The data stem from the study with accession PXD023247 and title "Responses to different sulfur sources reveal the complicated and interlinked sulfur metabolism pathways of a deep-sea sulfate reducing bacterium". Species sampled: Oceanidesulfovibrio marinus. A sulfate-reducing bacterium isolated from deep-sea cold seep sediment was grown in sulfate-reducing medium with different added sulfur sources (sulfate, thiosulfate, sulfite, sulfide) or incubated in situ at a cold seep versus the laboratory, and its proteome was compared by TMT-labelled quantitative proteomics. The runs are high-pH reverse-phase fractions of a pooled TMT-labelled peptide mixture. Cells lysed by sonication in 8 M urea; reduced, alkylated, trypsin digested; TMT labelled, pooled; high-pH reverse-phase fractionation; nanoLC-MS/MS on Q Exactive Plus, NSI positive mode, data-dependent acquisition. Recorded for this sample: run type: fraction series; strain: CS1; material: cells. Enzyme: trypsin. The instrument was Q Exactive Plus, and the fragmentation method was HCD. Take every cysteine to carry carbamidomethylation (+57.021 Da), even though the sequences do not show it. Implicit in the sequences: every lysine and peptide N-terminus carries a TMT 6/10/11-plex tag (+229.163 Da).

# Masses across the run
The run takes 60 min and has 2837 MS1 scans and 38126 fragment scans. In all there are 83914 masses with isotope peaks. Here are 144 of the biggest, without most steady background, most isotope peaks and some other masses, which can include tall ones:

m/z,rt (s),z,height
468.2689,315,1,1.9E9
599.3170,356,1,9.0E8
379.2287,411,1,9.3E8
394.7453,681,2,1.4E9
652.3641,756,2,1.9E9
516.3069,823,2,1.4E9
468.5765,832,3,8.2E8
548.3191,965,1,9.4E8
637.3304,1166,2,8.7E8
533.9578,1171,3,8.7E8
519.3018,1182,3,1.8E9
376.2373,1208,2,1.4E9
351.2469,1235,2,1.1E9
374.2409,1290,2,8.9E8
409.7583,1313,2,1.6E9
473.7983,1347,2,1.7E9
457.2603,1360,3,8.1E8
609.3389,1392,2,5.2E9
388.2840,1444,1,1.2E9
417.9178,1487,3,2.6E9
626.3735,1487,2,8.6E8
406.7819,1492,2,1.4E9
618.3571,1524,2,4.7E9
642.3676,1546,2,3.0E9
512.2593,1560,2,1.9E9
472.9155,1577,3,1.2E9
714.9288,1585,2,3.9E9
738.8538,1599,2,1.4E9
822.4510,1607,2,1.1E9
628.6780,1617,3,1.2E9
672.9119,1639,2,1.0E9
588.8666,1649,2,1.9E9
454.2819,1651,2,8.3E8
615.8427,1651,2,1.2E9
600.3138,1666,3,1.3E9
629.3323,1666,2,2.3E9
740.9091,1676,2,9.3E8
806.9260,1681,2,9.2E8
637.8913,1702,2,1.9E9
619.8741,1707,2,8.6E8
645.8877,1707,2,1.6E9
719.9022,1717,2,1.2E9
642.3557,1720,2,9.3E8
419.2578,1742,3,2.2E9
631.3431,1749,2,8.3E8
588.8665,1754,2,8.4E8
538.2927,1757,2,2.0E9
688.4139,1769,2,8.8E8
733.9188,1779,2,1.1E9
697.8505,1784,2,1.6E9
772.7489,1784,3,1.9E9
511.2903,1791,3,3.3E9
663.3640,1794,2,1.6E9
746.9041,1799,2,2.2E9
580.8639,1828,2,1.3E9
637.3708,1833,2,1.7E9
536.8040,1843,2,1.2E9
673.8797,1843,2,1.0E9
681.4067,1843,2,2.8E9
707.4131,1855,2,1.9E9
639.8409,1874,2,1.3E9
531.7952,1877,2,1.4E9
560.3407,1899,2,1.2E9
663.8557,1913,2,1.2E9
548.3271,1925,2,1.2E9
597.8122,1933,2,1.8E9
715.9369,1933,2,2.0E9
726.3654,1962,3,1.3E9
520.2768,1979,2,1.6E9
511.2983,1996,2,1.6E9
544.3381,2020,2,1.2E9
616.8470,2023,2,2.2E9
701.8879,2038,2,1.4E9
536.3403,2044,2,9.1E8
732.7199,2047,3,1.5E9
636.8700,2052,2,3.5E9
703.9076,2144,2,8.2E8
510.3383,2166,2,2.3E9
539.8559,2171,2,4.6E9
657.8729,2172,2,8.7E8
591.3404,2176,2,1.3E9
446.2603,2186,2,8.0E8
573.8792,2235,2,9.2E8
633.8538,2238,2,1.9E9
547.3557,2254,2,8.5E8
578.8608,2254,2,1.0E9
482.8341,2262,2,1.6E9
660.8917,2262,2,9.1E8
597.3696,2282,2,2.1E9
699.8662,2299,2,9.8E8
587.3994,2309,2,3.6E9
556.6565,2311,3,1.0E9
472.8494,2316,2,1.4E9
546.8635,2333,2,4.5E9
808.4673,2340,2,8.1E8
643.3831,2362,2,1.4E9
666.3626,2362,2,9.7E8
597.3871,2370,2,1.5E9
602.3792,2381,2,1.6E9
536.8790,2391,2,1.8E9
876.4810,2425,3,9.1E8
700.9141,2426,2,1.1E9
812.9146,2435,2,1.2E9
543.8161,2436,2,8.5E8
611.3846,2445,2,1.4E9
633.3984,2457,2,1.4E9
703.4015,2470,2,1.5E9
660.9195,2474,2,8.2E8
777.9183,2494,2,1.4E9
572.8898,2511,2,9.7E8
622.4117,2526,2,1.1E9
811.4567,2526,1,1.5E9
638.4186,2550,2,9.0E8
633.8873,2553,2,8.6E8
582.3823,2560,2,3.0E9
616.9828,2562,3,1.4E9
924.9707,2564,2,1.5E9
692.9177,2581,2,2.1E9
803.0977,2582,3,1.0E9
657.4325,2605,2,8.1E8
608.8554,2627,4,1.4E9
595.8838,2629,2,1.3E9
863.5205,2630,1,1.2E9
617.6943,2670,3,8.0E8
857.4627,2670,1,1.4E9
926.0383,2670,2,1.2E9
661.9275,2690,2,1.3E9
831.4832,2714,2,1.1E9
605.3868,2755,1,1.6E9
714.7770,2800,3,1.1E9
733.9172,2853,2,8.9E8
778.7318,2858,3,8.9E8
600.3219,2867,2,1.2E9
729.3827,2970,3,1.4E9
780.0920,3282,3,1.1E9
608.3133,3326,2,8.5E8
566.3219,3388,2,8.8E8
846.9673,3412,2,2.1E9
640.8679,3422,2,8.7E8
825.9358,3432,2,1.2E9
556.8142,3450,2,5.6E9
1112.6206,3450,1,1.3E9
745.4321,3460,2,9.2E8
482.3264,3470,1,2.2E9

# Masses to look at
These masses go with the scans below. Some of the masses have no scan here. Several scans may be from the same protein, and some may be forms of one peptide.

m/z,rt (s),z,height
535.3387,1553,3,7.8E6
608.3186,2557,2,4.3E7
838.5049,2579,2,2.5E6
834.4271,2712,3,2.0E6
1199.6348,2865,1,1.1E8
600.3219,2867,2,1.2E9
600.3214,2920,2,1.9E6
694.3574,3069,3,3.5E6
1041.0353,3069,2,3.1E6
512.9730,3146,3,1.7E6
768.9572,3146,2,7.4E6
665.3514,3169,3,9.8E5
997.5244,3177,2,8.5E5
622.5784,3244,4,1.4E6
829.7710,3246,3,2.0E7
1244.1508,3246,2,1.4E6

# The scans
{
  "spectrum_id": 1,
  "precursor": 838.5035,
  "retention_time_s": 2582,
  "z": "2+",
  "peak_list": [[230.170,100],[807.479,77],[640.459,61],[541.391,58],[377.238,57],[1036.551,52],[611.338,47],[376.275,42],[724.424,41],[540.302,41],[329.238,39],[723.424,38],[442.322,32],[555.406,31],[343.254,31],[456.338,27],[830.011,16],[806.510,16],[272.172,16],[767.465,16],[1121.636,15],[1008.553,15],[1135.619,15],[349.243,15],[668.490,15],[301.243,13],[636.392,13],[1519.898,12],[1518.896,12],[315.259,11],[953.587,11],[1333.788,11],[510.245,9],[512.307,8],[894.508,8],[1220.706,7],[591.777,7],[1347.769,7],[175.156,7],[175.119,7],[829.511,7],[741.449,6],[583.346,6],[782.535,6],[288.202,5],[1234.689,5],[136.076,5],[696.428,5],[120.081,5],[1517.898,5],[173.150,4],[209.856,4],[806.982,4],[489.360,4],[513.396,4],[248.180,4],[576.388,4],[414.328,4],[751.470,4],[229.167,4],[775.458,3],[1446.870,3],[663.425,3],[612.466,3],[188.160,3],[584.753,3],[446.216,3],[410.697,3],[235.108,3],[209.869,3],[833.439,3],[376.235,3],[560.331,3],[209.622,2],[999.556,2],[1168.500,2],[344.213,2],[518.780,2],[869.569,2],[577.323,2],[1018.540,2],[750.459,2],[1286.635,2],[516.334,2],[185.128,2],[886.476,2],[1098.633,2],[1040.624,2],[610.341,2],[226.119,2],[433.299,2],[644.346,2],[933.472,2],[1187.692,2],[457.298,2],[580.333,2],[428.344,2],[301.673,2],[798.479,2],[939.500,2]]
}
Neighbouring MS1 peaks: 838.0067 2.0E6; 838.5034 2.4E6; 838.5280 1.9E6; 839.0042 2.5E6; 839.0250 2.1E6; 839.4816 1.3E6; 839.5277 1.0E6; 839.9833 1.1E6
What each peak is:
- y1 +K, 376.275
- y3 +PY, 636.392
- y4 +S, 723.424
- y6 +TD, 939.500
- y7 +P, 1036.551
- y7 2+, 518.780
- y8 +V, 1135.619
- y9 +V, 1234.689
- y10 +L, 1347.769
- b1 +V, 329.238
- b2 +L, 442.322
- b3 +V, 541.391
- b4 +V, 640.459
- b7 +PTD, 953.587
- b8 +S, 1040.624
- y7-H2O, 1018.540
- a1, 301.243
- a2, 414.328
- a3, 513.396
- a4, 612.466
- Imm-Y, 136.076
- whole tag, 230.170
Proposed sequence: VLVVPTDSPYK, confident, 99%
From: Tripartite tricarboxylate transporter substrate binding protein (DQK91_02585, A0A6P1ZQS4)

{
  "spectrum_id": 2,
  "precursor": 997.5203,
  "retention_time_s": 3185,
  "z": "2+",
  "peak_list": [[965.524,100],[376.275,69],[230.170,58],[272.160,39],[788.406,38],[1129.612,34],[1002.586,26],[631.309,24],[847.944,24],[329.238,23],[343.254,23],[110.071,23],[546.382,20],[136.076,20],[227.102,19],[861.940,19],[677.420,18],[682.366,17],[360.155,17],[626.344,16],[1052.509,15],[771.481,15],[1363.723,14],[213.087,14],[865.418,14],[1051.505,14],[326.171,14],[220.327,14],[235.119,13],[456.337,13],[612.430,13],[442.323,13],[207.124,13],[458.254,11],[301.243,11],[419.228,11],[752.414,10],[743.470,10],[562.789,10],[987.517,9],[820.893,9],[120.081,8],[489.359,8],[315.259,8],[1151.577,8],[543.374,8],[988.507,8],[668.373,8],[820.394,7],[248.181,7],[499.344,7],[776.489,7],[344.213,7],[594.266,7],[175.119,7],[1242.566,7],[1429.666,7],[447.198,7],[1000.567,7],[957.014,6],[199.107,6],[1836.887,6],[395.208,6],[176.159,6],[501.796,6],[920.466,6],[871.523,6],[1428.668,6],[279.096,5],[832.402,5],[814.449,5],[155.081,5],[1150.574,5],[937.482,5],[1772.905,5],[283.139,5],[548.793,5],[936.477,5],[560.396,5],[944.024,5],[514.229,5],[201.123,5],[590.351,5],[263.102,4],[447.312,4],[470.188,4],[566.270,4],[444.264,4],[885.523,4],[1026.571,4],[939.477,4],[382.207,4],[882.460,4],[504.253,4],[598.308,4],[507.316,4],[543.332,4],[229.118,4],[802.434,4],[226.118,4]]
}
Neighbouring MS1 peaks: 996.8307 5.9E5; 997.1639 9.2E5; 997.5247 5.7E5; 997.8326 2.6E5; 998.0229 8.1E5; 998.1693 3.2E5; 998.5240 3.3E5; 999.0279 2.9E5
What each peak is:
- y3 +PGV, 272.160
- y4 +F, 419.228
- y6 +PD, 631.309
- y8 +PH, 865.418
- b1 +V, 329.238
- b2 +L, 442.323
- b3 +G, 499.344
- b4 +I, 612.430
- b5 +M, 743.470
- b6 +Q, 871.523
- b7 +E, 1000.567
- b8 +E, 1129.612
- b10 +PH, 1363.723
- b10 2+, 682.366
- b12 2+ +PD, 788.406
- b13 2+ +F, 861.940
- a1, 301.243
- precursor-H2O 2+, 988.507
- internal PDF, 360.155
- internal PHPD, 447.198
- internal PDFPG, 514.229
- internal PHPDF, 594.266
- Imm-H, 110.071
- Imm-F, 120.081
- whole tag, 230.170
Proposed sequence: VLGIMQEEPHPDFPGV, confident, 99%
From: Tripartite tricarboxylate transporter substrate binding protein (DQK91_02585, A0A6P1ZQS4)

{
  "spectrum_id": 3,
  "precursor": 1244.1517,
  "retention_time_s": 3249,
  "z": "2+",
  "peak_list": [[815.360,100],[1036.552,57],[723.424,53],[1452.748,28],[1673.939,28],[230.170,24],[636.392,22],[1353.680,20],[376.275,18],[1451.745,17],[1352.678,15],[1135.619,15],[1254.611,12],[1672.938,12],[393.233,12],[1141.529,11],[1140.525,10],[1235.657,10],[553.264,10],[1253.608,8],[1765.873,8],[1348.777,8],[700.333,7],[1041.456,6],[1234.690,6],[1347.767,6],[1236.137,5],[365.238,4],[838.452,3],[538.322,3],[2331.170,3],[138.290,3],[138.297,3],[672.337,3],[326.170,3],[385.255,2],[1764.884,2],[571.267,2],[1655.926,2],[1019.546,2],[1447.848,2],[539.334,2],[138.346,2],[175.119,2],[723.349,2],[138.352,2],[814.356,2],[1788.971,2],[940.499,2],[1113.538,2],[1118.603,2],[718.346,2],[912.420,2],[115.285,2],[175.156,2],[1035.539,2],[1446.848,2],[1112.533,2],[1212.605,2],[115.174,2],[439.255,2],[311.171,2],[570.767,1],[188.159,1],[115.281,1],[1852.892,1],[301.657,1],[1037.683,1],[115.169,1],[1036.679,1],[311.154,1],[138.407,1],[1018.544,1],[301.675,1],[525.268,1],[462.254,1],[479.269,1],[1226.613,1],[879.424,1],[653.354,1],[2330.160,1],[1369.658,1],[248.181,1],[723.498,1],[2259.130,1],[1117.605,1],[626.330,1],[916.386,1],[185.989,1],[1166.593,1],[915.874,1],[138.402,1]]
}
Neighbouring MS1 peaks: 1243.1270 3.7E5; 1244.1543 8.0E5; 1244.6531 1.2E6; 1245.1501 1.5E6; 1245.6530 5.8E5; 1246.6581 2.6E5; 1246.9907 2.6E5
Against scan 1, the neutral mass is about 811.30 Da heavier. The peaks in common include that scan's y1, y3, y4, y7, y8, y9 and y10. Shifted by that mass: scan 1's b1 to 1140.525 (b7 here), b2 to 1253.608 (b8 here), b3 to 1352.678 (b9 here), b4 to 1451.745 (b10 here), b7 to 1764.884 (b13 here).
What each peak is:
- y1 +K, 376.275
- y2 +Y, 539.334
- y3 +P, 636.392
- y4 +S, 723.424
- y5 +D, 838.452
- y7 +PT, 1036.552
- y8 +V, 1135.619
- y9 +V, 1234.690
- y10 +L, 1347.767
- y11 +V, 1446.848
- y13 +PE, 1672.938
- b1 +Y, 393.233
- b2 +C, 553.264
- b3 +F, 700.333
- b4 +D, 815.360
- b5 +P, 912.420
- b6 +E, 1041.456
- b7 +V, 1140.525
- b8 +L, 1253.608
- b9 +V, 1352.678
- b10 +V, 1451.745
- b13 +PTD, 1764.884
- y7-H2O, 1018.544
- y8-H2O, 1117.605
- y8-NH3, 1118.603
- a1, 365.238
- a2, 525.268
- a3, 672.337
- a7, 1112.533
- internal PEV, 326.170
- internal PEVL, 439.255
- internal PEVLV, 538.322
- whole tag, 230.170
- a7 isotope, 1113.538
- b7 isotope, 1141.529
- b8 isotope, 1254.611
- y10 isotope, 1348.777
- b9 isotope, 1353.680
- y11 isotope, 1447.848
- b10 isotope, 1452.748
Proposed sequence: YCFDPEVLVVPTDSPYK, confident, 99%
From: Tripartite tricarboxylate transporter substrate binding protein (DQK91_02585, A0A6P1ZQS4)

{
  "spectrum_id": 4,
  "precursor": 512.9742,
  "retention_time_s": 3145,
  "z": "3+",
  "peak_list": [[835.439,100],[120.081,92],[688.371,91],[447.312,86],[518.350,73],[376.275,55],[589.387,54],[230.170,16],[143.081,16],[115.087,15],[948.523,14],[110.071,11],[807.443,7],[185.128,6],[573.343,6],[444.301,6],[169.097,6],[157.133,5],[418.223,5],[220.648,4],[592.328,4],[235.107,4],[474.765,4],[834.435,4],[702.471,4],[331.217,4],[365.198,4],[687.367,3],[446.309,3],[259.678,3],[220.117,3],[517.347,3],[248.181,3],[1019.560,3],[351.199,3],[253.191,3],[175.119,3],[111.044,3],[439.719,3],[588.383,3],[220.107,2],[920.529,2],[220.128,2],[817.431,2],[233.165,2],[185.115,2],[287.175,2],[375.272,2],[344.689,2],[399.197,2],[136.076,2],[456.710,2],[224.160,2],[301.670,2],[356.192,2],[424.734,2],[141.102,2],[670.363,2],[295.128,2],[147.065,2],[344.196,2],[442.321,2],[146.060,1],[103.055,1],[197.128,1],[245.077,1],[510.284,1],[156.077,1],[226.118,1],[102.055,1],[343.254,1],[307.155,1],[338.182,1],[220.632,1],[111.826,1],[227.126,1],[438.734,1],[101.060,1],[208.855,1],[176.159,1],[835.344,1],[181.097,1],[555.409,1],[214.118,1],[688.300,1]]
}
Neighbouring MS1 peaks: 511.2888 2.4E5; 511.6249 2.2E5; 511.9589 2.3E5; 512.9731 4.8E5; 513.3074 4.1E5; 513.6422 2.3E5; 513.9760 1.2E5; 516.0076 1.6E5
What each peak is:
- y1 +K, 376.275
- y2 +A, 447.312
- y2 2+, 224.160
- y3 +A, 518.350
- y3 2+, 259.678
- y4 +A, 589.387
- y5 +L, 702.471
- b1 +T, 331.217
- b2 +L, 444.301
- b3 +E, 573.343
- b4 +D, 688.371
- b5 +F, 835.439
- b6 +L, 948.523
- b7 +A, 1019.560
- b4-H2O, 670.363
- b5-H2O, 817.431
- a5, 807.443
- a6, 920.529
- internal AA-CO, 115.087
- internal AA, 143.081
- internal LA-CO, 157.133
- internal LA, 185.128
- internal AAA, 214.118
- internal ED, 245.077
- Imm-E, 102.055
- Imm-F, 120.081
- whole tag, 230.170
Proposed sequence: TLEDFLAAAK, confident, 99%
From: Tripartite tricarboxylate transporter substrate binding protein (DQK91_02585, A0A6P1ZQS4)

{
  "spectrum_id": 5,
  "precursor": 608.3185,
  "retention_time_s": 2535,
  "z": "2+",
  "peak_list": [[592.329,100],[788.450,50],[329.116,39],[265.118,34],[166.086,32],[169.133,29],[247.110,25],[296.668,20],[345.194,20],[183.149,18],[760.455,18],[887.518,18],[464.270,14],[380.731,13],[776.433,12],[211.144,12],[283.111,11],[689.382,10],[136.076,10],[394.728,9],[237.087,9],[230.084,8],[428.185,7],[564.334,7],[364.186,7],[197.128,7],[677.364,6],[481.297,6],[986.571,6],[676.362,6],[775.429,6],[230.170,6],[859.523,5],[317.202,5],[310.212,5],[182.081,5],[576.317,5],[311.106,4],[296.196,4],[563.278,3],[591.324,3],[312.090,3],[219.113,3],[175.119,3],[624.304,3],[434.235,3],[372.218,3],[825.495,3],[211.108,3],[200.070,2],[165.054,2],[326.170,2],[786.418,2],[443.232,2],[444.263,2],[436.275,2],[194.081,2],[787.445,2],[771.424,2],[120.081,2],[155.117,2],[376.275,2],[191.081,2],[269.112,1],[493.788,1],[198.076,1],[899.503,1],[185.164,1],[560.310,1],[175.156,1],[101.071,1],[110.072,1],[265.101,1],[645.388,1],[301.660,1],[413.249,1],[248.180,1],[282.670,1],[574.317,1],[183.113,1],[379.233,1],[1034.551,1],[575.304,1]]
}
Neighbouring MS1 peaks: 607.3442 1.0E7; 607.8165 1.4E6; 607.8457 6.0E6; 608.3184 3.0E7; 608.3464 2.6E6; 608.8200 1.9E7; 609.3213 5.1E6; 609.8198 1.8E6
What each peak is:
- y1 +Y, 182.081
- y2 +M(+15.99), 329.116
- y3 +V, 428.185
- y5 +PV, 624.304
- b1 +S, 317.202
- b2 +F, 464.270
- b3 +Q, 592.329
- b4 +P, 689.382
- b5 +V, 788.450
- b6 +V, 887.518
- b7 +M(+15.99), 1034.551
- y2-CH4SO, 265.118
- y2-H2O, 311.106
- y3-CH4SO, 364.186
- y5-CH4SO, 560.310
- b3-H2O, 574.317
- b3-NH3, 575.304
- b5-NH3, 771.424
- a2, 436.275
- a3, 564.334
- a5, 760.455
- a6, 859.523
- precursor-CH4SO 2+, 576.317
- internal PVV, 296.196
- internal PVVM(+15.99), 443.232
- Imm-Q, 101.071
- Imm-F, 120.081
- Imm-Y, 136.076
- whole tag, 230.170
Proposed sequence: SFQPVVM(+15.99)Y, confident, 99%
From: Tripartite tricarboxylate transporter substrate binding protein (DQK91_02585, A0A6P1ZQS4)

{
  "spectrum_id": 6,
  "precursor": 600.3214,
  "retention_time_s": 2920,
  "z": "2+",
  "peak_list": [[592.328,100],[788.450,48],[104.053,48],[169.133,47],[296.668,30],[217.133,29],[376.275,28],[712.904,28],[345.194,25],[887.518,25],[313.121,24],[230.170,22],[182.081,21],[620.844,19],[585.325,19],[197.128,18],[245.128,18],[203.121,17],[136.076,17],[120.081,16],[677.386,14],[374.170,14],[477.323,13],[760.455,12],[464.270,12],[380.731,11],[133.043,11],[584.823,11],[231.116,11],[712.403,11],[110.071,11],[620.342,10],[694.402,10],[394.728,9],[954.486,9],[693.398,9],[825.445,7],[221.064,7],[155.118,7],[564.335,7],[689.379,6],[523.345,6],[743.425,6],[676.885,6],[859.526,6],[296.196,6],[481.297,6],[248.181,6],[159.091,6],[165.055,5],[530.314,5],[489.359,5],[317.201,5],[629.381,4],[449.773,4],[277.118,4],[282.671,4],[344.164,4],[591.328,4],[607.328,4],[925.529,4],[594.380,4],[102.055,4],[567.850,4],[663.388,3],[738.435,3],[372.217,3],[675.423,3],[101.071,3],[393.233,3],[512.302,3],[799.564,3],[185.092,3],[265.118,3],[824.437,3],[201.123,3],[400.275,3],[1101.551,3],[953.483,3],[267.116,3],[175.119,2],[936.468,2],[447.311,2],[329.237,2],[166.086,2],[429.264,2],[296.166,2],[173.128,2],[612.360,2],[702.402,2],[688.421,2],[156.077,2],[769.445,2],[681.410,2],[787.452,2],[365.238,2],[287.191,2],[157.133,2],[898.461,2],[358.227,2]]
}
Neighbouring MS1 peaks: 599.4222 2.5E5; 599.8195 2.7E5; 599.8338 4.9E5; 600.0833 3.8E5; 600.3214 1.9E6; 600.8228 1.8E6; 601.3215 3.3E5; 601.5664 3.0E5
Relative to scan 5, this peptide measures about 15.99 Da lighter. Recurring here: that scan's b1, b2, b3, b4, b5, b6 and y1. Moved by the same mass: that scan's y2 to 313.121.
What each peak is:
- y1 +Y, 182.081
- y2 +M, 313.121
- b1 +S, 317.201
- b2 +F, 464.270
- b3 +Q, 592.328
- b4 +P, 689.379
- b5 +V, 788.450
- b6 +V, 887.518
- a3, 564.335
- a5, 760.455
- a6, 859.526
- internal PVV, 296.196
- Imm-Q, 101.071
- Imm-M, 104.053
- Imm-F, 120.081
- Imm-Y, 136.076
- whole tag, 230.170
Proposed sequence: SFQPVVMY, confident, 99%
From: Tripartite tricarboxylate transporter substrate binding protein (DQK91_02585, A0A6P1ZQS4)

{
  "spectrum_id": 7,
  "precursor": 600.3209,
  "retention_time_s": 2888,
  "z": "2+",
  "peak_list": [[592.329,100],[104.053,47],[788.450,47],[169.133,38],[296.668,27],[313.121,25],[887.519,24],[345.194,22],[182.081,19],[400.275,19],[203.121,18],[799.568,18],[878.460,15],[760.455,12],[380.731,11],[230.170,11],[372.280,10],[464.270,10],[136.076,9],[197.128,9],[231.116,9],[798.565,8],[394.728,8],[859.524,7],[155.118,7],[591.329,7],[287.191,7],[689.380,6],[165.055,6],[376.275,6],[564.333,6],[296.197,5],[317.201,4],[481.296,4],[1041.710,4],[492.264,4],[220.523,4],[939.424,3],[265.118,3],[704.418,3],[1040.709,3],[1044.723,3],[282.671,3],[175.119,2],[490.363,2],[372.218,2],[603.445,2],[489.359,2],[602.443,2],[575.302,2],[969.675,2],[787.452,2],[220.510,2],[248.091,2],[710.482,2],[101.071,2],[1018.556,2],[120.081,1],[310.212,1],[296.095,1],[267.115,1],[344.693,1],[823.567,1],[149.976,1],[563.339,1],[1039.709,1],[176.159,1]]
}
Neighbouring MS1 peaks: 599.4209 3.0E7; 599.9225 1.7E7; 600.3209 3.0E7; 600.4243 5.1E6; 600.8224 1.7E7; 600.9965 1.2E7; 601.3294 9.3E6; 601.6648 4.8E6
The same precursor as scan 6. Shared peaks include that scan's b1, b2, b3, b4, b5, b6, y1 and y2.
What each peak is:
- y1 +Y, 182.081
- y2 +M, 313.121
- b1 +S, 317.201
- b2 +F, 464.270
- b3 +Q, 592.329
- b4 +P, 689.380
- b5 +V, 788.450
- b6 +V, 887.519
- b7 +M, 1018.556
- b3-NH3, 575.302
- a3, 564.333
- a5, 760.455
- a6, 859.524
- internal PV-CO, 169.133
- internal PV, 197.128
- internal VM-CO, 203.121
- internal VM, 231.116
- internal PVV, 296.197
- Imm-Q, 101.071
- Imm-M, 104.053
- Imm-F, 120.081
- Imm-Y, 136.076
- whole tag, 230.170
Proposed sequence: SFQPVVMY, confident, 99%
From: Tripartite tricarboxylate transporter substrate binding protein (DQK91_02585, A0A6P1ZQS4)

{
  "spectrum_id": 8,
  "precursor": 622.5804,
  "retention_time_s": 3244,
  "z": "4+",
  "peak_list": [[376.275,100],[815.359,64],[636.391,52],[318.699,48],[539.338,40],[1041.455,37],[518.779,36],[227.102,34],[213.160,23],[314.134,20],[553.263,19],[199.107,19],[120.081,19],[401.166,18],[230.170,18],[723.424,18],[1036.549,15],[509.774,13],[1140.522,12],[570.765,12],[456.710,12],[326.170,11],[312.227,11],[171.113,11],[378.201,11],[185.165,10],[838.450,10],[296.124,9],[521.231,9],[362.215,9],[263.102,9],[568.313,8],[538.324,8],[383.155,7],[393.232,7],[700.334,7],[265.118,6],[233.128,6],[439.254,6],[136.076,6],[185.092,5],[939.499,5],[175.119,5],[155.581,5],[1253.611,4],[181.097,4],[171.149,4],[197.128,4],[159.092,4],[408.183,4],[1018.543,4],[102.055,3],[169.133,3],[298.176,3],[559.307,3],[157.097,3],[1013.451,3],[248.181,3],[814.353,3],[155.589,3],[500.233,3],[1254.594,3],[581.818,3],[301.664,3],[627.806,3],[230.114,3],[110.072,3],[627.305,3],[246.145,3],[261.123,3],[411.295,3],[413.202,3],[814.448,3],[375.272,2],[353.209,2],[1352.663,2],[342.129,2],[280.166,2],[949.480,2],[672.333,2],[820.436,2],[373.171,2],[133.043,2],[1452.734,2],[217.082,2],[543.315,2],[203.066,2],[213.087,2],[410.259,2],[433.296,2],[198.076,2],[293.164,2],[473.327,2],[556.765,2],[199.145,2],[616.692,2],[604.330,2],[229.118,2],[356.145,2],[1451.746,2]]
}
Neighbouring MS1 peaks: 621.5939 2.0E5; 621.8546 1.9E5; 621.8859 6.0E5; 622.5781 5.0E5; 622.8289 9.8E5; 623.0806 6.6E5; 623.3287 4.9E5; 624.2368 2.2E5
Same neutral mass as scan 3, at another charge and at about the same time. Recurring here: that scan's b9, b10, y1, y2, y3, y4, y5 and y7.
What each peak is:
- y1 +K, 376.275
- y2 +Y, 539.338
- y3 +P, 636.391
- y3 2+, 318.699
- y4 +S, 723.424
- y4 2+, 362.215
- y5 +D, 838.450
- y6 +T, 939.499
- y7 +P, 1036.549
- y7 2+, 518.779
- y8 2+ +V, 568.313
- b1 +Y, 393.232
- b2 +C, 553.263
- b3 +F, 700.334
- b4 +D, 815.359
- b6 +PE, 1041.455
- b7 +V, 1140.522
- b8 +L, 1253.611
- b9 +V, 1352.663
- b10 +V, 1451.746
- y4-H2O 2+, 353.209
- y5-H2O, 820.436
- y7-H2O, 1018.543
- y7-H2O 2+, 509.774
- y8-H2O 2+, 559.307
- a3, 672.333
- internal SP-CO, 157.097
- internal VP-CO, 169.133
- internal PT-CO, 171.113
- internal VV-CO, 171.149
- internal PT-H2O, 181.097
- internal SP, 185.092
- internal VL-CO, 185.165
- internal VP, 197.128
- internal PT, 199.107
- internal VV, 199.145
- internal DS, 203.066
- internal DP, 213.087
- internal VL, 213.160
- internal TD, 217.082
- internal PE, 227.102
- internal EV, 229.118
- internal PY-CO, 233.128
- internal PY, 261.123
- internal FD, 263.102
- internal VPT-H2O, 280.166
- internal PTD-H2O, 296.124
- internal VPT, 298.176
- internal VLV, 312.227
- internal PTD, 314.134
- internal PEV, 326.170
- internal DPE, 342.129
- internal PTDS, 401.166
- internal VLVV, 411.295
- internal VPTD, 413.202
- internal PEVL, 439.254
- internal PEVLV, 538.324
- Imm-E, 102.055
- Imm-F, 120.081
- Imm-C(cam), 133.043
- Imm-Y, 136.076
- whole tag, 230.170
Proposed sequence: YCFDPEVLVVPTDSPYK, confident, 99%
From: Tripartite tricarboxylate transporter substrate binding protein (DQK91_02585, A0A6P1ZQS4)

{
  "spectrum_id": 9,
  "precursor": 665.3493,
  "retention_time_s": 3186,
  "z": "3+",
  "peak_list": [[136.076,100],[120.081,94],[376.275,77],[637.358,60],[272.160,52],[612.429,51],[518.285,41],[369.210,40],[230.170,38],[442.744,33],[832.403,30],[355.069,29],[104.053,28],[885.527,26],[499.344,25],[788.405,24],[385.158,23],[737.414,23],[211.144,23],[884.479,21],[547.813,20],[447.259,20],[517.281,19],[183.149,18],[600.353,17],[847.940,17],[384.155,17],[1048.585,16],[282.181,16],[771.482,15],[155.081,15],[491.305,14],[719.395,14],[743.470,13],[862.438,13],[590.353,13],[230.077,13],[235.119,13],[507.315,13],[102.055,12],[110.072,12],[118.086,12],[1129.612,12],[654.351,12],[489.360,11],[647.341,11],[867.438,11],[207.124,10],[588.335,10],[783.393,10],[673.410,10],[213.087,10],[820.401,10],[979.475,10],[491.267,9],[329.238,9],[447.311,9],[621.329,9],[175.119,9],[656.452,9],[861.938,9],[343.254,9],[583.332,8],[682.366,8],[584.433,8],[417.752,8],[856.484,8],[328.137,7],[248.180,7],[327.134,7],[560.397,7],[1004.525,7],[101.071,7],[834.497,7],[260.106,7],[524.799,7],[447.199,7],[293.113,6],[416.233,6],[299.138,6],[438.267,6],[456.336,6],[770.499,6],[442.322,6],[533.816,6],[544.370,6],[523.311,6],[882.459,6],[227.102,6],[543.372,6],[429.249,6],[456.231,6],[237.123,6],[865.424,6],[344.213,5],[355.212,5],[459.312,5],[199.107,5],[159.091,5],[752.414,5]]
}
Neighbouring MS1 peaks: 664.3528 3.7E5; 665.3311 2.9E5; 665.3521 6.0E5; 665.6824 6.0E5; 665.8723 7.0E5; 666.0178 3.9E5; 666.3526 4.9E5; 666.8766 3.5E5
The same neutral mass as scan 2, at another charge and at about the same time. Shared peaks include scan 2's b4, b5, b8, b10 2+, b12 2+, b13 2+, y3 and y8.
What each peak is:
- y1 +V, 118.086
- y3 +PG, 272.160
- y8, 865.424
- b1 +V, 329.238
- b2 +L, 442.322
- b3 +G, 499.344
- b4 +I, 612.429
- b5 +M, 743.470
- b8 +QEE, 1129.612
- b10 2+ +PH, 682.366
- b12 2+ +PD, 788.405
- b13 2+ +F, 861.938
- a4, 584.433
- internal PHPD, 447.199
- Imm-Q, 101.071
- Imm-E, 102.055
- Imm-M, 104.053
- Imm-H, 110.072
- Imm-F, 120.081
- whole tag, 230.170
- b13 2+ isotope, 862.438
Proposed sequence: VLGIMQEEPHPDFPGV, confident, 99%
From: Tripartite tricarboxylate transporter substrate binding protein (DQK91_02585, A0A6P1ZQS4)

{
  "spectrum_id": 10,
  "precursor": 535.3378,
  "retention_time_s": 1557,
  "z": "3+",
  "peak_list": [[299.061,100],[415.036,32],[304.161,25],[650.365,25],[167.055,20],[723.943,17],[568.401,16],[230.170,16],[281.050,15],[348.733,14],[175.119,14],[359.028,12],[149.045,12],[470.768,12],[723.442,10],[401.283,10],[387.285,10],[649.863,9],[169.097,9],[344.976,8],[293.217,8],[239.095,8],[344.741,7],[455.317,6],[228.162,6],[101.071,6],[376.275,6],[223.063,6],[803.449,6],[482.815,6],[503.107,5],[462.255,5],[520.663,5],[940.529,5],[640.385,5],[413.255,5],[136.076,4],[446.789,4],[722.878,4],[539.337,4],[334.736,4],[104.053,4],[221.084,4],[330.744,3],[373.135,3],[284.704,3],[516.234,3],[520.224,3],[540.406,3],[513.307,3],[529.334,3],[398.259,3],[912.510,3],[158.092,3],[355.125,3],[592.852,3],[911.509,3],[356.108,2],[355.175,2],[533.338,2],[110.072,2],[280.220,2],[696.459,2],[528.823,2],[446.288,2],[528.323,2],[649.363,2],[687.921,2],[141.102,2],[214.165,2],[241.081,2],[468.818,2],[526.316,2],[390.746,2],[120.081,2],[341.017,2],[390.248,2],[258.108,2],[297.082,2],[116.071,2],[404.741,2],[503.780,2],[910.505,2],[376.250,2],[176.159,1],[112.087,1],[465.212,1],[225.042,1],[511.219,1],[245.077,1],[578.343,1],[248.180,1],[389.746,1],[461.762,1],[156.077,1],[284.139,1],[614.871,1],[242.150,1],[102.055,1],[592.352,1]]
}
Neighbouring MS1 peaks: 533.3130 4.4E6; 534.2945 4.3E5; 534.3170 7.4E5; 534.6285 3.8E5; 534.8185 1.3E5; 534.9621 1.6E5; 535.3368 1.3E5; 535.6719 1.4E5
What each peak is:
- y1 +K, 376.275
- y2 +Y, 539.337
- y3 +T, 640.385
- y4 +Y, 803.449
- b2 2+ +KT, 344.741
- b3 2+ +I, 401.283
- b4 2+ +Y, 482.815
- b5 2+ +T, 533.338
- b6 2+ +Y, 614.871
- precursor-H2O 3+, 529.334
- Imm-Y, 136.076
- whole tag, 230.170
Proposed sequence: KTIYTYK, fairly confident, 90%
From: Tripartite tricarboxylate transporter substrate binding protein (DQK91_02585, A0A6P1ZQS4)

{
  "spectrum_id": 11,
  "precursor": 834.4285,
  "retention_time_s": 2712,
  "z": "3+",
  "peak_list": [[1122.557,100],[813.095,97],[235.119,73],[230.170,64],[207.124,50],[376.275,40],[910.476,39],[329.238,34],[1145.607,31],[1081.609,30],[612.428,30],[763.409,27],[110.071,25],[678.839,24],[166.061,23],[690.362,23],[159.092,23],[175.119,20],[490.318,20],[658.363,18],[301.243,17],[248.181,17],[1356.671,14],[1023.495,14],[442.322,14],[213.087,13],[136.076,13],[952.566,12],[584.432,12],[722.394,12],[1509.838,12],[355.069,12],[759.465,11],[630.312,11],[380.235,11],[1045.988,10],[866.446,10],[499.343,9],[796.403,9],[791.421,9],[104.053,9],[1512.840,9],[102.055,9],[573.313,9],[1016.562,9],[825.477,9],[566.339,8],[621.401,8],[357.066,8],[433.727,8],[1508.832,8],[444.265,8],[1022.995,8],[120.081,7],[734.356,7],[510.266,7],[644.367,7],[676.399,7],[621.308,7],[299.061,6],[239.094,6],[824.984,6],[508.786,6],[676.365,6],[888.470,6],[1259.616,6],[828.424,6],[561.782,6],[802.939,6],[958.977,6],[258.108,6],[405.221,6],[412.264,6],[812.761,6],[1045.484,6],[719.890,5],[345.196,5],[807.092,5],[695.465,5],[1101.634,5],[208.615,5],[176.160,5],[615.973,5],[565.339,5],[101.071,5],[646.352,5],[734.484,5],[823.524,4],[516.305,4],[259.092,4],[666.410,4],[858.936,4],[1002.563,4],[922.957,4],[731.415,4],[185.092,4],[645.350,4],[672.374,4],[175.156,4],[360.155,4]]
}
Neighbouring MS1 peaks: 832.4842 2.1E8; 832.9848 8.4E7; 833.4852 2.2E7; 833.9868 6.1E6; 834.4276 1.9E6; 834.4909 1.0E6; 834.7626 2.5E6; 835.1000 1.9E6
Compared with scan 9, the neutral mass is about 507.24 Da heavier. Recurring here: that scan's b1, b2, b3 and b4.
What each peak is:
- y1 +R, 175.119
- y4 +STF, 510.266
- y7 +PGV, 763.409
- y8 +F, 910.476
- y10 +PD, 1122.557
- y10 2+, 561.782
- y11 +H, 1259.616
- y11 2+, 630.312
- y12 +P, 1356.671
- y12 2+, 678.839
- b1 +V, 329.238
- b2 +L, 442.322
- b3 +G, 499.343
- b4 +I, 612.428
- b5 +M(+15.99), 759.465
- b7 +QE, 1016.562
- b8 +E, 1145.607
- b10 2+ +PH, 690.362
- b12 2+ +PD, 796.403
- y3-H2O, 405.221
- y11-H2O 2+, 621.308
- y13-H2O 2+, 734.356
- b5-CH4SO, 695.465
- b6-CH4SO, 823.524
- b7-CH4SO, 952.566
- b8-CH4SO, 1081.609
- a1, 301.243
- a4, 584.432
- precursor-CH4SO 3+, 813.095
- precursor-H2O 3+, 828.424
- internal PDF, 360.155
- Imm-Q, 101.071
- Imm-E, 102.055
- Imm-M, 104.053
- Imm-H, 110.071
- Imm-F, 120.081
- whole tag, 230.170
Proposed sequence: VLGIM(+15.99)QEEPHPDFPGVSTFR, confident, 99%
From: Tripartite tricarboxylate transporter substrate binding protein (DQK91_02585, A0A6P1ZQS4)

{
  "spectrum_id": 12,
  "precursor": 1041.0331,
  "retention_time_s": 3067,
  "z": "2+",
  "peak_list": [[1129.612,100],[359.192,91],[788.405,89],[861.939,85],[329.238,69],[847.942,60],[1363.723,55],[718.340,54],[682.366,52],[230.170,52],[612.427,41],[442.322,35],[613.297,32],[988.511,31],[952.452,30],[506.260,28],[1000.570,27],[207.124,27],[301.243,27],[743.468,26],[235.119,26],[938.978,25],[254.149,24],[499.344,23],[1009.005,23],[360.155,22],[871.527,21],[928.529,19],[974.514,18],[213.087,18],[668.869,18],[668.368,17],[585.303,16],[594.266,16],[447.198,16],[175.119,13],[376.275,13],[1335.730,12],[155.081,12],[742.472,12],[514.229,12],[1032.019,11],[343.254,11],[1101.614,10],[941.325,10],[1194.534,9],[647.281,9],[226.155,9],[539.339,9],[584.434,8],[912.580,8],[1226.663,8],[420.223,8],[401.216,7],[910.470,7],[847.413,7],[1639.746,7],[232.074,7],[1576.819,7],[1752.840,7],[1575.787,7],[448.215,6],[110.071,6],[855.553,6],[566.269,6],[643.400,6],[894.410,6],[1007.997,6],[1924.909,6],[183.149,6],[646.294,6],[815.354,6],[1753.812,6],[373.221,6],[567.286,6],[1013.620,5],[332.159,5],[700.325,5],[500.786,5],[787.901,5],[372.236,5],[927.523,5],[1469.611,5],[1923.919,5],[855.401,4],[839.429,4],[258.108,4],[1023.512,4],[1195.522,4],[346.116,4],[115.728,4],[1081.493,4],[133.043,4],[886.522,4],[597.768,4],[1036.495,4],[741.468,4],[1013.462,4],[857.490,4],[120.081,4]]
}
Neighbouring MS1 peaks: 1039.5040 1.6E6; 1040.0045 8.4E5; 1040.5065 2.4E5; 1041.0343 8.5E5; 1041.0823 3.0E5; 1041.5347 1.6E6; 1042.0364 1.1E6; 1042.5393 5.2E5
Compared with scan 9, the neutral mass is about 87.03 Da heavier. The peaks in common include that scan's b2, b3, b4, b5, b8, b10 2+, b12 2+ and b13 2+. Moved by the same mass: that scan's y3 to 359.192 (y4 here), y8 to 952.452 (y9 here).
What each peak is:
- y4, 359.192
- y5 +F, 506.260
- y7 +PD, 718.340
- y8 +H, 855.401
- y9 +P, 952.452
- y10 +E, 1081.493
- y15, 1639.746
- y16 +L, 1752.840
- b1 +V, 329.238
- b2 +L, 442.322
- b3 +G, 499.344
- b4 +I, 612.427
- b5 +M, 743.468
- b6 +Q, 871.527
- b7 +E, 1000.570
- b8 +E, 1129.612
- b9 +P, 1226.663
- b10 +H, 1363.723
- b10 2+, 682.366
- b12 2+ +PD, 788.405
- b13 2+ +F, 861.939
- b14 2+ +P, 910.470
- b15 2+ +G, 938.978
- b16 2+ +V, 988.511
- y7-H2O, 700.325
- a1, 301.243
- a4, 584.434
- a8, 1101.614
- a10, 1335.730
- precursor-H2O 2+, 1032.019
- internal PG, 155.081
- internal PH-CO, 207.124
- internal PD, 213.087
- internal PH, 235.119
- internal PGV, 254.149
- internal QE, 258.108
- internal PDF, 360.155
- internal FPGV, 401.216
- internal PHPD, 447.198
- internal PDFPG, 514.229
- internal PHPDF, 594.266
- internal PDFPGV, 613.297
- Imm-H, 110.071
- Imm-F, 120.081
- whole tag, 230.170
Proposed sequence: VLGIMQEEPHPDFPGVS, confident, 99%
From: Tripartite tricarboxylate transporter substrate binding protein (DQK91_02585, A0A6P1ZQS4)

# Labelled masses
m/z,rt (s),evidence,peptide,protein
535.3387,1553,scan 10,KTIYTYK,Tripartite tricarboxylate transporter substrate binding protein (A0A6P1ZQS4)
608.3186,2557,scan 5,SFQPVVM(+15.99)Y,Tripartite tricarboxylate transporter substrate binding protein (A0A6P1ZQS4)
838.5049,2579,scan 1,VLVVPTDSPYK,Tripartite tricarboxylate transporter substrate binding protein (A0A6P1ZQS4)
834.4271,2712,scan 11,VLGIM(+15.99)QEEPHPDFPGVSTFR,Tripartite tricarboxylate transporter substrate binding protein (A0A6P1ZQS4)
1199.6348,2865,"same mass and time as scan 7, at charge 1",SFQPVVMY,Tripartite tricarboxylate transporter substrate binding protein (A0A6P1ZQS4)
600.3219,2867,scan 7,SFQPVVMY,Tripartite tricarboxylate transporter substrate binding protein (A0A6P1ZQS4)
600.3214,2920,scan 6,SFQPVVMY,Tripartite tricarboxylate transporter substrate binding protein (A0A6P1ZQS4)
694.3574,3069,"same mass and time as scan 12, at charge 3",VLGIMQEEPHPDFPGVS,Tripartite tricarboxylate transporter substrate binding protein (A0A6P1ZQS4)
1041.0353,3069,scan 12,VLGIMQEEPHPDFPGVS,Tripartite tricarboxylate transporter substrate binding protein (A0A6P1ZQS4)
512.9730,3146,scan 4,TLEDFLAAAK,Tripartite tricarboxylate transporter substrate binding protein (A0A6P1ZQS4)
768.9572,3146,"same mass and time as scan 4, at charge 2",TLEDFLAAAK,Tripartite tricarboxylate transporter substrate binding protein (A0A6P1ZQS4)
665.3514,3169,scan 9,VLGIMQEEPHPDFPGV,Tripartite tricarboxylate transporter substrate binding protein (A0A6P1ZQS4)
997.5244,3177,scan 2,VLGIMQEEPHPDFPGV,Tripartite tricarboxylate transporter substrate binding protein (A0A6P1ZQS4)
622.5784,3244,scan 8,YCFDPEVLVVPTDSPYK,Tripartite tricarboxylate transporter substrate binding protein (A0A6P1ZQS4)
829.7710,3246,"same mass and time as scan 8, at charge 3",YCFDPEVLVVPTDSPYK,Tripartite tricarboxylate transporter substrate binding protein (A0A6P1ZQS4)
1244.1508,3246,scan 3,YCFDPEVLVVPTDSPYK,Tripartite tricarboxylate transporter substrate binding protein (A0A6P1ZQS4)

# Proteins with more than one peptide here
- Scans 1, 2, 3, 4, 5, 6, 7, 8, 9, 10, 11 and 12: 8 peptides of Tripartite tricarboxylate transporter substrate binding protein (DQK91_02585, A0A6P1ZQS4). These scans cover residues 106-146 and 217-236 of its 316 residues.